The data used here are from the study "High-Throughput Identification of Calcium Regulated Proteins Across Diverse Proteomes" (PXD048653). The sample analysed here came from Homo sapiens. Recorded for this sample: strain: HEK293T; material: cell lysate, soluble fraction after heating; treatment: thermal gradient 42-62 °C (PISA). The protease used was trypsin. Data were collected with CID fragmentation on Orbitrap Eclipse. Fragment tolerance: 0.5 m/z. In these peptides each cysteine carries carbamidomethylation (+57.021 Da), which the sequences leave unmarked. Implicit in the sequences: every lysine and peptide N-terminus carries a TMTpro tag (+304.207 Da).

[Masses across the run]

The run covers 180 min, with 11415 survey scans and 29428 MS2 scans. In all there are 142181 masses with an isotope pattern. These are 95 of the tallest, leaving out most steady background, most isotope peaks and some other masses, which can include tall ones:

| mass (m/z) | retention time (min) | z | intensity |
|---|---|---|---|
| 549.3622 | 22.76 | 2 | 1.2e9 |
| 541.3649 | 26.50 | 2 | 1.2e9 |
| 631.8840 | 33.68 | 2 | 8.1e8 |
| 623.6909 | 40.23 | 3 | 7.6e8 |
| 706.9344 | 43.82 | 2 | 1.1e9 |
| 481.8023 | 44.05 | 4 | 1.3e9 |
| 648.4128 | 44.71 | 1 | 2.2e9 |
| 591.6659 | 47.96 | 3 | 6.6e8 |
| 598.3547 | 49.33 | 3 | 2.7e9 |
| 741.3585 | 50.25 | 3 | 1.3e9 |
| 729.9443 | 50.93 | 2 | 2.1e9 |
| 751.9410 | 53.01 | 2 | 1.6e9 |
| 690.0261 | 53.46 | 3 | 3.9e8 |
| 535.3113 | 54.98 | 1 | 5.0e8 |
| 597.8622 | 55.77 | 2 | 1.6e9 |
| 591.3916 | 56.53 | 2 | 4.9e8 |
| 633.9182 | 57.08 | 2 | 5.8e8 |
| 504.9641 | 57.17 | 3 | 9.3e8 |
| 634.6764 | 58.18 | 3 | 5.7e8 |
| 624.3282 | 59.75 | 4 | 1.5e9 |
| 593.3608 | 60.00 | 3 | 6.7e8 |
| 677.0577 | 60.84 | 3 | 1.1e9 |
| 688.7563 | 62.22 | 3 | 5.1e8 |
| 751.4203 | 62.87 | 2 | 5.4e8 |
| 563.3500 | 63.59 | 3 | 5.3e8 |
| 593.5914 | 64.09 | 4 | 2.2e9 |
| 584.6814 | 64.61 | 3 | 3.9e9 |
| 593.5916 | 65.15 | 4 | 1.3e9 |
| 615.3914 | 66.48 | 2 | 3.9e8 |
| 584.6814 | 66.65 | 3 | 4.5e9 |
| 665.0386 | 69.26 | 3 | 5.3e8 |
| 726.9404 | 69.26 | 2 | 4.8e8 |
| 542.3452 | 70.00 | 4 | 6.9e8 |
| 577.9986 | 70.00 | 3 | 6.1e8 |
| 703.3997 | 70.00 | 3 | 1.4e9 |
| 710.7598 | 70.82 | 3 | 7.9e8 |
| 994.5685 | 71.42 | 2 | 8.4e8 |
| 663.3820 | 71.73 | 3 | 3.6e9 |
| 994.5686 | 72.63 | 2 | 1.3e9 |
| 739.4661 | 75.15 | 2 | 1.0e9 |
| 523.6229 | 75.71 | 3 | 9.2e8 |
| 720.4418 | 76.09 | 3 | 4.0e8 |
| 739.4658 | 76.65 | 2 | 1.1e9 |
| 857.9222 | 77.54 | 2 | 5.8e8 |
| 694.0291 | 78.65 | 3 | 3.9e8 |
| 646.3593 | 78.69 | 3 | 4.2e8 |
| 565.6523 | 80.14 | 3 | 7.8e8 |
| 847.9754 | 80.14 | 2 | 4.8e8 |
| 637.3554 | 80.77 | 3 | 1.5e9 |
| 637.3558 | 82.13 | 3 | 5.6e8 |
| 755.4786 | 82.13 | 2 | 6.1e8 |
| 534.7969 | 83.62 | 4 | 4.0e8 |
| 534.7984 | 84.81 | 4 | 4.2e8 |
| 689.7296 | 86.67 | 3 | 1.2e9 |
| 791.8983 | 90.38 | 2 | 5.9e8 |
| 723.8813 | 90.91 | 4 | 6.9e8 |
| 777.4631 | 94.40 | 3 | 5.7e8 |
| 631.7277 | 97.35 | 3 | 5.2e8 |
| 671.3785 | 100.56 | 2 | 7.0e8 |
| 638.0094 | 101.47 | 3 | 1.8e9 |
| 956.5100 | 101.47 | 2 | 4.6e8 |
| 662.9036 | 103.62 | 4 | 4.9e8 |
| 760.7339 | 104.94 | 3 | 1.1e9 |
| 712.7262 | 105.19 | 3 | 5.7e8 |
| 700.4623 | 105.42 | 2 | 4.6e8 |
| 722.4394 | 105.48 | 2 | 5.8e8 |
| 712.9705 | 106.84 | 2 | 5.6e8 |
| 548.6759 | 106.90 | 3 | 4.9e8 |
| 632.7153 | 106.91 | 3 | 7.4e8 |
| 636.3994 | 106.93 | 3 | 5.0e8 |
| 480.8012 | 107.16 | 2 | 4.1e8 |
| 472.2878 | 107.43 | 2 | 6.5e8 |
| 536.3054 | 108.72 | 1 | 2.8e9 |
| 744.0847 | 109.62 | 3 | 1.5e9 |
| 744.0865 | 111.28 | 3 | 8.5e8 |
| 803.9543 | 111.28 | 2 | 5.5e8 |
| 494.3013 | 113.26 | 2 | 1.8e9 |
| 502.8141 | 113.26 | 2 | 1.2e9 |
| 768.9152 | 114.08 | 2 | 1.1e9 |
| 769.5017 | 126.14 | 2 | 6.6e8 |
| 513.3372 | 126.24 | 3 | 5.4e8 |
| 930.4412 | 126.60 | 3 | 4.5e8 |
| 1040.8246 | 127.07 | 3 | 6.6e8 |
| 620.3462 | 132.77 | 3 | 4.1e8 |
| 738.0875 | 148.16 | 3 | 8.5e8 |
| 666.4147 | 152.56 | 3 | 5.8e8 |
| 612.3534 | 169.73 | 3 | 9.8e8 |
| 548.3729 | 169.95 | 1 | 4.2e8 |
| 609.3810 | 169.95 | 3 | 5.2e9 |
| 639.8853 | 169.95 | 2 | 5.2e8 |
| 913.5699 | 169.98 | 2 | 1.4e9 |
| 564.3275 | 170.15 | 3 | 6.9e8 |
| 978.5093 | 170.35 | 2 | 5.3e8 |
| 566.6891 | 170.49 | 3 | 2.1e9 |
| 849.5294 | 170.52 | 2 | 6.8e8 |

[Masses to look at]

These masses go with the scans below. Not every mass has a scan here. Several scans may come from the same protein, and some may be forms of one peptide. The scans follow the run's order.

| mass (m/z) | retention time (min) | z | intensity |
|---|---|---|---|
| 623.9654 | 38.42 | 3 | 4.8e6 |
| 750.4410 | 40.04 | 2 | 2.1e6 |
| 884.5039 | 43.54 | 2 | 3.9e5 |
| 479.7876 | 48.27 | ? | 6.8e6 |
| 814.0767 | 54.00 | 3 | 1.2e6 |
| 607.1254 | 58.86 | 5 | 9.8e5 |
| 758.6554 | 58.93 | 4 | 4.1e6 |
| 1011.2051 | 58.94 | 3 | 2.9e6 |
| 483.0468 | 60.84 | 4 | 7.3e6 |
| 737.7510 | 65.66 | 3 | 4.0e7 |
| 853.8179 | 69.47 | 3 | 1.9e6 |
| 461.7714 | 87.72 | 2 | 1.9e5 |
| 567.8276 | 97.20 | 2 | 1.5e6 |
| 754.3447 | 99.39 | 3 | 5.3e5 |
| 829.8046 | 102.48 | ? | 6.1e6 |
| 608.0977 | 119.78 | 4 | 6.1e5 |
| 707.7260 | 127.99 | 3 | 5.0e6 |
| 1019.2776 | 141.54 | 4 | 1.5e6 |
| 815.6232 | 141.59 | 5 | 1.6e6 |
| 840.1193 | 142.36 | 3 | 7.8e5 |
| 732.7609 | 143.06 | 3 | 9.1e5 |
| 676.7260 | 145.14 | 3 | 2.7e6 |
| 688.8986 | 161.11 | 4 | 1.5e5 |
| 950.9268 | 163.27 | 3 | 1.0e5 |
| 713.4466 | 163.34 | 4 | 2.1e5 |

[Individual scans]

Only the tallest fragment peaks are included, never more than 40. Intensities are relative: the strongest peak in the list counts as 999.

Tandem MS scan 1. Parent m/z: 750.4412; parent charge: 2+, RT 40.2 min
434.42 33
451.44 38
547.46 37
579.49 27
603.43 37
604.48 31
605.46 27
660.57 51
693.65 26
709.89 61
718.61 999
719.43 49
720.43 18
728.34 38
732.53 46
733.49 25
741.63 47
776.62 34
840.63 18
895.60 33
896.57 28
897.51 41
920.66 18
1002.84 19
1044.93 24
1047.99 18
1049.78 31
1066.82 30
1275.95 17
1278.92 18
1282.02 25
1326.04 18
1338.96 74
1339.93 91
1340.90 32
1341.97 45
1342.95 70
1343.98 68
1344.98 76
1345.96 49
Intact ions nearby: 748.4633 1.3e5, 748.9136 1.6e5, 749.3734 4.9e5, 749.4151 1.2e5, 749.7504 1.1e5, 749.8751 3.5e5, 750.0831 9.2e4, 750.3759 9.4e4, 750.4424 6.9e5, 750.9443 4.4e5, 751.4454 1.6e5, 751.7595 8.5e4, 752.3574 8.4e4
Peptide call: ELLM(+15.99)NQK (fairly high)
Protein: Protein FAM107B (FAM107B, Q9H098)
Peak labels: 451.44: y1 | 547.46: b2 | 579.49: y2 | 660.57: b3 | 693.65: y3 | 741.63: prec-H2O^2 | 840.63: y4 | 1066.82: y6

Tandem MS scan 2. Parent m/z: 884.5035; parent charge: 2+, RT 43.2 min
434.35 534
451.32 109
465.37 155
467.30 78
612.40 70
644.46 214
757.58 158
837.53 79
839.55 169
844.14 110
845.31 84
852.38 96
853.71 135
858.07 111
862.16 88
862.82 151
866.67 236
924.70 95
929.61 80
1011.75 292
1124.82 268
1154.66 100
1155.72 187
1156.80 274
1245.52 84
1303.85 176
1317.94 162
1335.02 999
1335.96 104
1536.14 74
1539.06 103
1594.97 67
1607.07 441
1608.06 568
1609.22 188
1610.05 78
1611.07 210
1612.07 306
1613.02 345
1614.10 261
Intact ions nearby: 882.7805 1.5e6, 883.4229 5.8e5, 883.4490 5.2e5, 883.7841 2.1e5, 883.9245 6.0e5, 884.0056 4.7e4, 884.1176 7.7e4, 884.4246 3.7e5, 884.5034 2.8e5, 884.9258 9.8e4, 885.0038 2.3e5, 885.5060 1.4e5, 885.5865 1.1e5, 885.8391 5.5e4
Peptide call: EPIISSEEQK (high)
Protein: Cilia- and flagella-associated protein 298 (CFAP298, P57076)
Peak labels: 434.35: b1 | 451.32: y1 | 644.46: b3 | 757.58: b4 | 837.53: y4 | 924.70: y5 | 1011.75: y6 | 1124.82: y7 | 1317.94: b9 or y9-NH3 | 1335.02: y9 | 1335.96: y9 isotope

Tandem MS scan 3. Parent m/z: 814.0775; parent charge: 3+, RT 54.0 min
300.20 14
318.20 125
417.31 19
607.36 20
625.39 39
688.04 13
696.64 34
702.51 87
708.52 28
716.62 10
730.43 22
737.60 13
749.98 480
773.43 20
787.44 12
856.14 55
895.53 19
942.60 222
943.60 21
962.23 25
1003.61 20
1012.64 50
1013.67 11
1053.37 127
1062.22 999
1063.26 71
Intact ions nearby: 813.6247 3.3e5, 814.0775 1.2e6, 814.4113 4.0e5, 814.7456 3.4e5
Peptide call: DSVMSANGKPDPDTVPDS (high)
Protein: Large ribosomal subunit protein uL10m (MRPL10, Q7Z7H8)
Peak labels: 318.20: y3 | 417.31: y4 | 730.43: y7 | 749.98: b9^2 | 856.14: b11^2 | 895.53: b6 | 942.60: y9 | 943.60: y9 isotope | 962.23: b13^2 | 1003.61: b14-H2O^2 | 1012.64: b14^2 | 1053.37: b15-H2O^2 | 1062.22: b15^2

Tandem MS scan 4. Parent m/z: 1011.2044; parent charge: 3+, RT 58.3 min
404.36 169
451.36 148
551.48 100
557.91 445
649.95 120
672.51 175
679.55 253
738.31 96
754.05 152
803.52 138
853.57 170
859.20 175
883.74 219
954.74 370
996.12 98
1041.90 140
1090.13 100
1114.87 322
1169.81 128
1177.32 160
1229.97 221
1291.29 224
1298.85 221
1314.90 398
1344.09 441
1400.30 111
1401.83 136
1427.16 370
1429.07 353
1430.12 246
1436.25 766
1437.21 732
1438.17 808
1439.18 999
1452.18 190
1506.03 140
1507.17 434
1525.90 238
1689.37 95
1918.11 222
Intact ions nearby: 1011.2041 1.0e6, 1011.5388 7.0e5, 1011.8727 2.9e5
Peptide call: VFQSSTSQEQVYNDCAKK (high)
Protein: Kinesin-1 heavy chain (KIF5B, P33176)
Peak labels: 404.36: b1 | 451.36: y1 | 551.48: b2 | 557.91: y4^2 | 649.95: b9^2 | 672.51: y6^2 | 679.55: b3 | 754.05: y7^2 | 803.52: y8^2 | 853.57: b5 | 883.74: y2 | 954.74: y3 or b6 | 996.12: y11^2 | 1041.90: b7 | 1090.13: y13^2 | 1114.87: y4 | 1169.81: b8 | 1177.32: y15^2 | 1229.97: y5 | 1291.29: b17^2 | 1298.85: b9 | 1314.90: y17^2 | 1344.09: y6 | 1507.17: y7 | 1525.90: b11 | 1918.11: b14

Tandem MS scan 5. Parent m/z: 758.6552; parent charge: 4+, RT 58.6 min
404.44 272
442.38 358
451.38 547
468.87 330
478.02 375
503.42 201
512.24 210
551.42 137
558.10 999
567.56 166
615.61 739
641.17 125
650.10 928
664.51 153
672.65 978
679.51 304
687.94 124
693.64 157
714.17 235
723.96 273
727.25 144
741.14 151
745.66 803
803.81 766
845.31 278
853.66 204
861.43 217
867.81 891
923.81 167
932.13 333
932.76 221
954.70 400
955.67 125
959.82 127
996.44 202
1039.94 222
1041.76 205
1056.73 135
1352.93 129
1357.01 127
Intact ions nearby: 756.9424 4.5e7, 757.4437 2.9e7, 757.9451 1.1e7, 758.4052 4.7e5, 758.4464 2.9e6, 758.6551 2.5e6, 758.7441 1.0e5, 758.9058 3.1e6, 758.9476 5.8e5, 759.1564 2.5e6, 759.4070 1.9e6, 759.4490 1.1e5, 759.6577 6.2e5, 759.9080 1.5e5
The same neutral mass as scan 4, in a different charge state and at about the same time. Recurring here: scan 4's b5, b7, b9^2, y1, y4^2, y6^2, y8^2 and y11^2.
Peptide call: VFQSSTSQEQVYNDCAKK (high)
Protein: Kinesin-1 heavy chain (KIF5B, P33176)
Peak labels: 404.44: b1 | 442.38: y2^2 | 451.38: y1 | 478.02: y3^2 or b6^2 | 551.42: b2 | 558.10: y4^2 | 615.61: y5^2 | 641.17: b9-H2O^2 | 650.10: b9^2 | 664.51: y11^3 | 672.65: y6^2 | 679.51: b3 | 693.64: y12^3 | 714.17: b10^2 | 727.25: y13^3 | 803.81: y8^2 | 845.31: b12^2 | 853.66: b5 | 867.81: y9^2 | 932.13: y10^2 | 954.70: b6 or y3 | 959.82: b14^2 | 996.44: y11^2 | 1039.94: y12^2 or b15^2 | 1041.76: b7

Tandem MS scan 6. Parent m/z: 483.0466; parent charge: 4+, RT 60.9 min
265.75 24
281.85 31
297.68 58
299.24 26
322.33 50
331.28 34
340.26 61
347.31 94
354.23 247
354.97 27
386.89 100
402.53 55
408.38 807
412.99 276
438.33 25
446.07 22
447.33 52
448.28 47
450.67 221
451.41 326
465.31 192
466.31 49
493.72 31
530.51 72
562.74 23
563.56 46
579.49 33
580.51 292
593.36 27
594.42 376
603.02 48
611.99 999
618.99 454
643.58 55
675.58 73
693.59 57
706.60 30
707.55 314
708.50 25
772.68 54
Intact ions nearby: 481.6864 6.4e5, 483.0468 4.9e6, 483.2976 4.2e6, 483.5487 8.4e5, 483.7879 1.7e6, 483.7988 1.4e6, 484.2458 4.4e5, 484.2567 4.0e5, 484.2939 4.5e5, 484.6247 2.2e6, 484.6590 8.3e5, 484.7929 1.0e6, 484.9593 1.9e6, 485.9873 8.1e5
Peptide call: CELPKLEK (high)
Protein: Kinesin-1 heavy chain (KIF5B, P33176) (or a close relative)
Peak labels: 347.31: y3^2 | 354.23: b3^2 | 408.38: y5^3 | 451.41: y1 | 465.31: b1 | 466.31: b1 isotope | 580.51: y2 | 594.42: b2 | 611.99: y5^2 | 618.99: b5^2 | 693.59: y3 | 707.55: b3 | 708.50: b3 isotope

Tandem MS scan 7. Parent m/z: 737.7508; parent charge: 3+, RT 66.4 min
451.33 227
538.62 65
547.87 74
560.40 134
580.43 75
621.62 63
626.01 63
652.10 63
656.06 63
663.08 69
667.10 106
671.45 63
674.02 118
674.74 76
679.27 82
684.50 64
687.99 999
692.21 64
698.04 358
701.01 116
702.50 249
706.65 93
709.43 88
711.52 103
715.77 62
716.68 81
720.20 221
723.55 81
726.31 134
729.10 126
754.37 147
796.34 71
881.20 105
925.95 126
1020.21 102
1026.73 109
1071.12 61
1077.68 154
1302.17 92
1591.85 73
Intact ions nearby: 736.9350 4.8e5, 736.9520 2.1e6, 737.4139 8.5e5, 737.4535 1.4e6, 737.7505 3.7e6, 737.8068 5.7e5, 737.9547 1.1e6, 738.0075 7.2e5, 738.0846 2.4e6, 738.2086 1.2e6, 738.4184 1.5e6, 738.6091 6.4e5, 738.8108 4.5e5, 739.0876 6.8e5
Peptide call: unknown

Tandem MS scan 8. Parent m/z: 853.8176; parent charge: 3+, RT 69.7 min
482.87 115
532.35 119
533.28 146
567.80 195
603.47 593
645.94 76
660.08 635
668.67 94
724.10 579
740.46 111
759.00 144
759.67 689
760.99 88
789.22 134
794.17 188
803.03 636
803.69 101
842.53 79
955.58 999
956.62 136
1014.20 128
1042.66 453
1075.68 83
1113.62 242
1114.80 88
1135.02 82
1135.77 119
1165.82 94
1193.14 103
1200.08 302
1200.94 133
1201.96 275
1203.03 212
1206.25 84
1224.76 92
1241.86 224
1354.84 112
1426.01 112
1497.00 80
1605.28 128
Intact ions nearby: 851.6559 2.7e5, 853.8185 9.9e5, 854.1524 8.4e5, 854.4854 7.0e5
Peptide call: KVQVAALQASPPLDQDDR (high)
Protein: Tight junction protein 2 (TJP2, Q9UDY2)
Peak labels: 482.87: b3^2 | 533.28: y4 | 603.47: b6^2 | 660.08: b7^2 | 724.10: b8^2 | 759.67: b9^2 | 794.17: b10-H2O^2 | 803.03: b10^2 | 842.53: b11-H2O^2 | 955.58: y8 | 956.62: y8 isotope | 1014.20: b14^2 | 1042.66: y9 | 1113.62: y10 | 1114.80: y10 isotope | 1135.02: b5 | 1135.77: b16^2 | 1193.14: b17^2 | 1224.76: y11-NH3 | 1241.86: y11 | 1354.84: y12 | 1426.01: y13 | 1497.00: y14 | 1605.28: b10

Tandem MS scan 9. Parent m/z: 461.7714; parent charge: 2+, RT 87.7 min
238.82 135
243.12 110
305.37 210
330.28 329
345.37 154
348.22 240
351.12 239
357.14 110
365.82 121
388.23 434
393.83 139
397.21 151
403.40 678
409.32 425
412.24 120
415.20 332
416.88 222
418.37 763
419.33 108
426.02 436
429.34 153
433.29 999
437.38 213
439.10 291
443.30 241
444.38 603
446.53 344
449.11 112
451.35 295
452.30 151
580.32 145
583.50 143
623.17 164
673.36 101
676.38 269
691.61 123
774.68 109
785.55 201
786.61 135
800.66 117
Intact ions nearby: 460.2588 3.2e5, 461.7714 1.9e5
Peptide call: no peptide assigned

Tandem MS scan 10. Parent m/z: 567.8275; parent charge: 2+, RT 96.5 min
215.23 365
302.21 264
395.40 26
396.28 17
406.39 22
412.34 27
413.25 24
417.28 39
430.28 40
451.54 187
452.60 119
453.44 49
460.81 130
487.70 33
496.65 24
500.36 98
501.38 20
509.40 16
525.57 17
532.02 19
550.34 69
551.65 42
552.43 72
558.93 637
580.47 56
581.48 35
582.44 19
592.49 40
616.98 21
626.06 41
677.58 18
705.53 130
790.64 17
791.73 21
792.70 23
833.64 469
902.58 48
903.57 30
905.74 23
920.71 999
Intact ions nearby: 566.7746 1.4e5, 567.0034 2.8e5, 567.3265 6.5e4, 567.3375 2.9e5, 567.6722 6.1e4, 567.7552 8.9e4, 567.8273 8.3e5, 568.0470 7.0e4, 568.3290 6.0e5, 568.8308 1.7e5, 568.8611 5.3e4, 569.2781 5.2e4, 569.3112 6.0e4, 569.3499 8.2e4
Peptide call: TWLQSPV (high)
Protein: Rhotekin (RTKN, Q9BST9)
Peak labels: 215.23: y2 | 302.21: y3 | 406.39: b1 | 412.34: y4-H2O | 430.28: y4 | 558.93: prec-H2O^2 | 592.49: b2 | 677.58: a3 | 705.53: b3 | 833.64: b4 | 902.58: b5-H2O | 920.71: b5

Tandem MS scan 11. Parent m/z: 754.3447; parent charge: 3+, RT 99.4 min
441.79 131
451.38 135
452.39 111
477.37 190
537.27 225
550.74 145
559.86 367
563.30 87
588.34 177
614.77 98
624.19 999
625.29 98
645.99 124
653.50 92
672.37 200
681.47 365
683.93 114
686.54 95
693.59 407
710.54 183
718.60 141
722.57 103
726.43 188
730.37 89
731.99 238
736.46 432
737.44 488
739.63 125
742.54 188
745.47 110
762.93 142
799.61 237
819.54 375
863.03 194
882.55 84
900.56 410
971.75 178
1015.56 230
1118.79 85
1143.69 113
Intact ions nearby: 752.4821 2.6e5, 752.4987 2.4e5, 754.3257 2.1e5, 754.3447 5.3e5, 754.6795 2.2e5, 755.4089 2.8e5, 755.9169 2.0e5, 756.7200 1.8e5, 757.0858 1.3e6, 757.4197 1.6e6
Peptide call: MSYLTAM(+15.99)GADYLSCDSR (fairly high)
Protein: Tight junction protein 2 (TJP2, Q9UDY2)
Peak labels: 537.27: y4 | 559.86: b7^2 | 588.34: b8^2 | 624.19: b9^2 or y5 | 645.99: y11^2 | 672.37: y12-H2O^2 or b10-H2O^2 | 681.47: y12^2 or b10^2 | 686.54: b3 | 731.99: y13^2 | 737.44: y6 | 762.93: b11^2 | 799.61: b4 | 819.54: b12^2 | 863.03: b13^2 | 882.55: b5-H2O or y7-H2O | 900.56: y7 or b5 | 971.75: b6 | 1015.56: y8 | 1118.79: b7 | 1143.69: y10

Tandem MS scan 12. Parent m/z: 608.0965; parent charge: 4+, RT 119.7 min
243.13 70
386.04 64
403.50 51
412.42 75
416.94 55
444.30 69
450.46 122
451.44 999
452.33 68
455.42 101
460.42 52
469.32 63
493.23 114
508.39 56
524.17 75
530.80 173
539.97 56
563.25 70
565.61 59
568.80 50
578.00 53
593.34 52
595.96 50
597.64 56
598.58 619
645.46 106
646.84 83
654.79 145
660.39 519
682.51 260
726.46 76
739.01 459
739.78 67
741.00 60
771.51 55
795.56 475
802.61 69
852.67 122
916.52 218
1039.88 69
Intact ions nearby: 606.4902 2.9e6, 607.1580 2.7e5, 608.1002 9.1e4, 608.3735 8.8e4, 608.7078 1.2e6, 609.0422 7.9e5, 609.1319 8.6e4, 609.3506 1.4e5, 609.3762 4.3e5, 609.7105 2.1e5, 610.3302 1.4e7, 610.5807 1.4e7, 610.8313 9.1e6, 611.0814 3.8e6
Peptide call: GTSREDQTLALLNQFK (fairly high)
Protein: Spliceosome-associated protein CWC27 homolog (CWC27, Q6UX04)
Peak labels: 451.44: y1 | 452.33: y1 isotope | 539.97: b7^2 | 598.58: y2 | 646.84: b9^2 | 682.51: b10^2 | 726.46: y3 | 739.01: b11^2 | 795.56: b12^2 | 852.67: b13^2 | 916.52: b14^2

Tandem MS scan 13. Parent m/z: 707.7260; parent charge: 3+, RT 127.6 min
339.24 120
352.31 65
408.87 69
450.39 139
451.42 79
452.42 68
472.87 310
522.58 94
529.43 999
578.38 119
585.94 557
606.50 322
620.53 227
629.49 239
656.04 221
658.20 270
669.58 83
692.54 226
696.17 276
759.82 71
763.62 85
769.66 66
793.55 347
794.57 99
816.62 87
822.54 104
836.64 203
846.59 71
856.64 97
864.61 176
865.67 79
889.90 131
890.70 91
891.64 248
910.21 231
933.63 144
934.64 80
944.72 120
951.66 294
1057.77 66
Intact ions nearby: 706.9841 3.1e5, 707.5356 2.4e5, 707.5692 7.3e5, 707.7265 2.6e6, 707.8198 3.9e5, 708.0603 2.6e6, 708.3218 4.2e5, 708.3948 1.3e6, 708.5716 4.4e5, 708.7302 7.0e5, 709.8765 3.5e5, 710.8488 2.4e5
Peptide call: SDVPIQLLSATNQFQR (high)
Protein: Rho guanine nucleotide exchange factor 18 (ARHGEF18, Q6ZSZ5)
Peak labels: 352.31: b4^2 | 408.87: b5^2 | 450.39: y3 | 472.87: b6^2 | 529.43: b7^2 | 578.38: y4 | 585.94: b8^2 | 606.50: b3 | 620.53: b9-H2O^2 | 629.49: b9^2 | 656.04: b10-H2O^2 | 692.54: y5 | 763.62: b12-H2O^2 | 793.55: y6 | 794.57: y6 isotope | 816.62: b5 | 836.64: b13^2 | 846.59: y7-H2O | 856.64: y15-H2O^2 | 864.61: y7 | 910.21: b14^2 | 933.63: y8-H2O | 944.72: b6 | 951.66: y8 | 1057.77: b7

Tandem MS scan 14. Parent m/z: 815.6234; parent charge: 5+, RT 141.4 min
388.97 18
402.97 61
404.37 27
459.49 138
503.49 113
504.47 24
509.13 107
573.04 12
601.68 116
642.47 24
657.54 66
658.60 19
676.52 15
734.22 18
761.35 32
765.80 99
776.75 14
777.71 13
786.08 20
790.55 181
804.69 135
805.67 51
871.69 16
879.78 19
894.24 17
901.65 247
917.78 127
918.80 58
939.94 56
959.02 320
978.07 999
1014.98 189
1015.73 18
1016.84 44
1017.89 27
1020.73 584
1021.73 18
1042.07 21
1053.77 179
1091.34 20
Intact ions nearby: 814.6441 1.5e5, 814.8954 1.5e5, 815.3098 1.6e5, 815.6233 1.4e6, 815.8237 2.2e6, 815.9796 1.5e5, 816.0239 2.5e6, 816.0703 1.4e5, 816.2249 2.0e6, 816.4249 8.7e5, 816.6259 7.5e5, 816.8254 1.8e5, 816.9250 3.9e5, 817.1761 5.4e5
Peptide call: VVPGFIVQGGDPTGTGSGGESIYGAPFKDEFHSR (fairly high)
Protein: Spliceosome-associated protein CWC27 homolog (CWC27, Q6UX04)
Peak labels: 402.97: b5^2 | 404.37: b1 | 459.49: b6^2 | 503.49: b2 | 504.47: b2 isotope | 509.13: b7^2 | 601.68: b9^2 | 790.55: y6 | 804.69: b5 | 805.67: b5 isotope | 917.78: b6 | 918.80: b6 isotope | 939.94: y24^3 | 1016.84: b7 | 1017.89: b7 isotope | 1091.34: y29^3

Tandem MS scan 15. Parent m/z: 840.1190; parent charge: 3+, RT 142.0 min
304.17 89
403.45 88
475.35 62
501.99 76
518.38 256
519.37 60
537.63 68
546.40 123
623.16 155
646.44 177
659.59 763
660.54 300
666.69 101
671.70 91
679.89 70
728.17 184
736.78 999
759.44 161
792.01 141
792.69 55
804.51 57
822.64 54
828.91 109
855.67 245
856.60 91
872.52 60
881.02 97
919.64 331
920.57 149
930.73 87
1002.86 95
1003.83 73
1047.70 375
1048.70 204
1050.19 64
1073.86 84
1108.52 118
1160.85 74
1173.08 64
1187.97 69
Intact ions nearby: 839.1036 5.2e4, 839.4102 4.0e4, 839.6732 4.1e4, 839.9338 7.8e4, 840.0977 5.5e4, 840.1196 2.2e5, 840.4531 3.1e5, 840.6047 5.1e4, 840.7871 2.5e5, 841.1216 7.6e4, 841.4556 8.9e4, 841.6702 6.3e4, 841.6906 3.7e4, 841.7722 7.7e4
Peptide call: AVAIPVFANGNIQCLQDVER (high)
Protein: tRNA-dihydrouridine(16/17) synthase [NAD(P)(+)]-like (DUS1L, Q6P1R4)
Peak labels: 304.17: y2 | 403.45: y3 | 475.35: b2 | 501.99: b7^2 | 518.38: y4 | 519.37: y4 isotope | 537.63: b8^2 | 546.40: b3 | 623.16: b10^2 | 646.44: y5 | 659.59: b4 | 660.54: b4 isotope | 666.69: y11^2 | 679.89: b11^2 | 736.78: b12^2 | 759.44: y6 | 855.67: b6 | 856.60: b6 isotope | 919.64: y7 | 920.57: y7 isotope | 930.73: y16^2 | 1002.86: b7 | 1003.83: b7 isotope | 1047.70: y8 | 1048.70: y8 isotope | 1073.86: b8 | 1108.52: b18^2 | 1160.85: y9 | 1173.08: b19^2 | 1187.97: b9

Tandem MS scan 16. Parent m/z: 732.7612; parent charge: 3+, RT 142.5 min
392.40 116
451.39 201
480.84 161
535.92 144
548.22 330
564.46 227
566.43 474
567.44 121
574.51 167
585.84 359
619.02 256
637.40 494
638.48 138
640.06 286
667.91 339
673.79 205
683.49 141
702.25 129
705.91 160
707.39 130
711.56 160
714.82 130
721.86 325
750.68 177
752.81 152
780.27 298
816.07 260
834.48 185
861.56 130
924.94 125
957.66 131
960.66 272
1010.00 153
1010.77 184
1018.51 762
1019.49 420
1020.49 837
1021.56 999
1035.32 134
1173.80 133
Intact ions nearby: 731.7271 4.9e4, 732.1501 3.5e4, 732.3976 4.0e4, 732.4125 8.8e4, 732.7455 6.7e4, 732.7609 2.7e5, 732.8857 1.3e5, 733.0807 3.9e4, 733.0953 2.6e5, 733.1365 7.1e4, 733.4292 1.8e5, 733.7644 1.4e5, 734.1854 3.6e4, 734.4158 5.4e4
Peptide call: GIVEQEIQAMVSKR (fairly high)
Protein: Huntingtin (HTT, P42858)
Peak labels: 574.51: b3 | 619.02: y8^2 | 683.49: y9^2 | 702.25: b10^2 | 861.56: y12^2 | 960.66: b6

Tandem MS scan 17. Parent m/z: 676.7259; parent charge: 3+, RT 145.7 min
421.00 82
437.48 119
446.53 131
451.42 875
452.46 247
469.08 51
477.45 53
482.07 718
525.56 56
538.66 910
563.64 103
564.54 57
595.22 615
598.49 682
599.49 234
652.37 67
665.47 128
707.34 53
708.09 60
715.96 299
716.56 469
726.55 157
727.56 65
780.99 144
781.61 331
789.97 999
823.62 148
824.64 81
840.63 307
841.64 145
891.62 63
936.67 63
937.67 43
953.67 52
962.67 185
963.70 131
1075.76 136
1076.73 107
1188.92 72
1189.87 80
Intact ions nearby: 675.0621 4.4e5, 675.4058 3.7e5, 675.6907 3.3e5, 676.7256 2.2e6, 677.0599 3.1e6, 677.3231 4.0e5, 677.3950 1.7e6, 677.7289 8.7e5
Against scan 12, the neutral mass is about 401.20 Da lighter. The peaks in common include that scan's y1, y2 and y3. Moved by the same mass, divided by the ion's charge: scan 12's b9^2 to 446.53 (b5^2 here), b10^2 to 482.07 (b6^2 here), b11^2 to 538.66 (b7^2 here), b12^2 to 595.22 (b8^2 here), b14^2 to 715.96 (b10^2 here).
Peptide call: EDQTLALLNQFK (high)
Protein: Spliceosome-associated protein CWC27 homolog (CWC27, Q6UX04)
Peak labels: 421.00: y4^2 | 446.53: b5^2 | 451.42: y1 | 452.46: y1 isotope | 477.45: y5^2 | 482.07: b6^2 | 538.66: b7^2 | 595.22: b8^2 | 598.49: y2 | 599.49: y2 isotope | 715.96: b10^2 | 726.55: y3 | 727.56: y3 isotope | 823.62: y4-NH3 | 824.64: y4-NH3 isotope | 840.63: y4 | 841.64: y4 isotope | 891.62: b5 | 936.67: y5-NH3 | 937.67: y5-NH3 isotope | 953.67: y5 | 962.67: b6 | 963.70: b6 isotope | 1075.76: b7 | 1076.73: b7 isotope | 1188.92: b8

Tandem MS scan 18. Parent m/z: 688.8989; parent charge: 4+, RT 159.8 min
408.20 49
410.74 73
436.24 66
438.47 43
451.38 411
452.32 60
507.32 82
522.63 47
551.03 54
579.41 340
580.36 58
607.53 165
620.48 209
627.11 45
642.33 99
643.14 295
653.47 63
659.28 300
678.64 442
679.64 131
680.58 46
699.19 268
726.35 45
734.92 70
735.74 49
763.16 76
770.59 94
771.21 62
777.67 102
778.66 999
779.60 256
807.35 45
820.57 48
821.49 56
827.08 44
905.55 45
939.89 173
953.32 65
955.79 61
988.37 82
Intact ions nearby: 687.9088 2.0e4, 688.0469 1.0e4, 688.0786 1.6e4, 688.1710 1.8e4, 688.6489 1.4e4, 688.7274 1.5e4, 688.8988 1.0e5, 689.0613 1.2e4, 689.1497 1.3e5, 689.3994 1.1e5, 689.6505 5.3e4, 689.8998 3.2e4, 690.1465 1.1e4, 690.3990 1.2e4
Peptide call: FINVPPQIALPM(+15.99)YQQLQK (high)
Protein: BRCA2 and CDKN1A-interacting protein (BCCIP, Q9P287)
Peak labels: 451.38: y1 | 579.41: y2 | 580.36: y2 isotope | 607.53: b8^2 | 643.14: b9^2 | 678.64: y8^2 | 734.92: y9^2 | 770.59: y10^2 | 778.66: b4 | 779.60: b4 isotope | 820.57: y4 | 827.08: y11^2 | 939.89: y13^2 | 988.37: y14^2

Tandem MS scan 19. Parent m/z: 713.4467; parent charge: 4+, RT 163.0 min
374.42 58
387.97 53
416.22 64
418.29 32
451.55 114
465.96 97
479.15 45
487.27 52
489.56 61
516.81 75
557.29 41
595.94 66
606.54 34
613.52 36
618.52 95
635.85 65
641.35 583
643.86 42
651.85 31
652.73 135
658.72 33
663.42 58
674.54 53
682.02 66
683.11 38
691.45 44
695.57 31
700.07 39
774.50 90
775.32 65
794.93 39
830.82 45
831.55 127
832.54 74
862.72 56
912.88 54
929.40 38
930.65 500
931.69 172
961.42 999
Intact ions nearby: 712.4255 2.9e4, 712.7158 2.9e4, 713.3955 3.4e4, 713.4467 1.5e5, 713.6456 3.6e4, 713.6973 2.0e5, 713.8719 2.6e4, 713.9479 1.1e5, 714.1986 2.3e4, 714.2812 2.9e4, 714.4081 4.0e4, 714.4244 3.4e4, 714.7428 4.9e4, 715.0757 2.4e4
Peptide call: IAEVGGVPYLLPLVNQKK (high)
Protein: Ester hydrolase C11orf54 (C11orf54, Q9H0W9)
Peak labels: 418.29: b1 | 451.55: y1 | 465.96: b7^2 | 489.56: b2 | 595.94: b9^2 | 618.52: b3 | 641.35: y11^3 | 652.73: b10^2 | 774.50: b5 | 831.55: b6 | 832.54: b6 isotope | 930.65: b7 | 931.69: b7 isotope | 961.42: y11^2

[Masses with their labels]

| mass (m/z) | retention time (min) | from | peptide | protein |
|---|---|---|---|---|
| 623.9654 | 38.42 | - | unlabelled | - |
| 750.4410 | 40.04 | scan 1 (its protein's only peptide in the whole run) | ELLM(+15.99)NQK | FAM107B (rests on one peptide) |
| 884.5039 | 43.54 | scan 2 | EPIISSEEQK | CFAP298 |
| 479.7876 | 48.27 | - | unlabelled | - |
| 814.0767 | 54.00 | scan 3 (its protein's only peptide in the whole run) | DSVMSANGKPDPDTVPDS | MRPL10 (rests on one peptide) |
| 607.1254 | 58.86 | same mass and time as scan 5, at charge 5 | VFQSSTSQEQVYNDCAKK | KIF5B |
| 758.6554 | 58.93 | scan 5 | VFQSSTSQEQVYNDCAKK | KIF5B |
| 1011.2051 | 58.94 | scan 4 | VFQSSTSQEQVYNDCAKK | KIF5B |
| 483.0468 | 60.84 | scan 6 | CELPKLEK | KIF5B (or a close relative) |
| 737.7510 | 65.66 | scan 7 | unlabelled | - |
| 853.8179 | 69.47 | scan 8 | KVQVAALQASPPLDQDDR | TJP2 |
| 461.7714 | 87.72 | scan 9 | unlabelled | - |
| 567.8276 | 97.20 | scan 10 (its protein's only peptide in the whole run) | TWLQSPV | RTKN (rests on one peptide) |
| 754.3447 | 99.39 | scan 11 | MSYLTAM(+15.99)GADYLSCDSR | TJP2 |
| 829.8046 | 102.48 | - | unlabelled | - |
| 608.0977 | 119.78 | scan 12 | GTSREDQTLALLNQFK | CWC27 |
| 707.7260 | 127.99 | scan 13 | SDVPIQLLSATNQFQR | ARHGEF18 |
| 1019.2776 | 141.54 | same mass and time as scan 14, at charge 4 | VVPGFIVQGGDPTGTGSGGESIYGAPFKDEFHSR | CWC27 |
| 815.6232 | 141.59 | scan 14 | VVPGFIVQGGDPTGTGSGGESIYGAPFKDEFHSR | CWC27 |
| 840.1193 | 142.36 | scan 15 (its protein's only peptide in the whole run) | AVAIPVFANGNIQCLQDVER | DUS1L (rests on one peptide) |
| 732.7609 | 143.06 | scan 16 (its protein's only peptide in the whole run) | GIVEQEIQAMVSKR | HTT (rests on one peptide) |
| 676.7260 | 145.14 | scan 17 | EDQTLALLNQFK | CWC27 |
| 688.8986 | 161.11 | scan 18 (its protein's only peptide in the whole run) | FINVPPQIALPM(+15.99)YQQLQK | BCCIP (rests on one peptide) |
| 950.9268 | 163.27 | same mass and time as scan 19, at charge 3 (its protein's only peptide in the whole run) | IAEVGGVPYLLPLVNQKK | C11orf54 (rests on one peptide) |
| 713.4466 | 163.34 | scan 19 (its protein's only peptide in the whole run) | IAEVGGVPYLLPLVNQKK | C11orf54 (rests on one peptide) |

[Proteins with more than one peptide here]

- Scans 4, 5 and 6: 2 peptides of Kinesin-1 heavy chain (KIF5B, P33176). These scans cover residues 51-68 and 858-865 of its 963 residues. 1 of the peptides could also come from a close relative.
- Scans 8 and 11: 2 peptides of Tight junction protein 2 (TJP2, Q9UDY2). These scans cover residues 121-138 and 901-917 of its 1190 residues.
- Scans 12, 14 and 17: 3 peptides of Spliceosome-associated protein CWC27 homolog (CWC27, Q6UX04). These scans cover residues 57-90 and 378-393 of its 472 residues.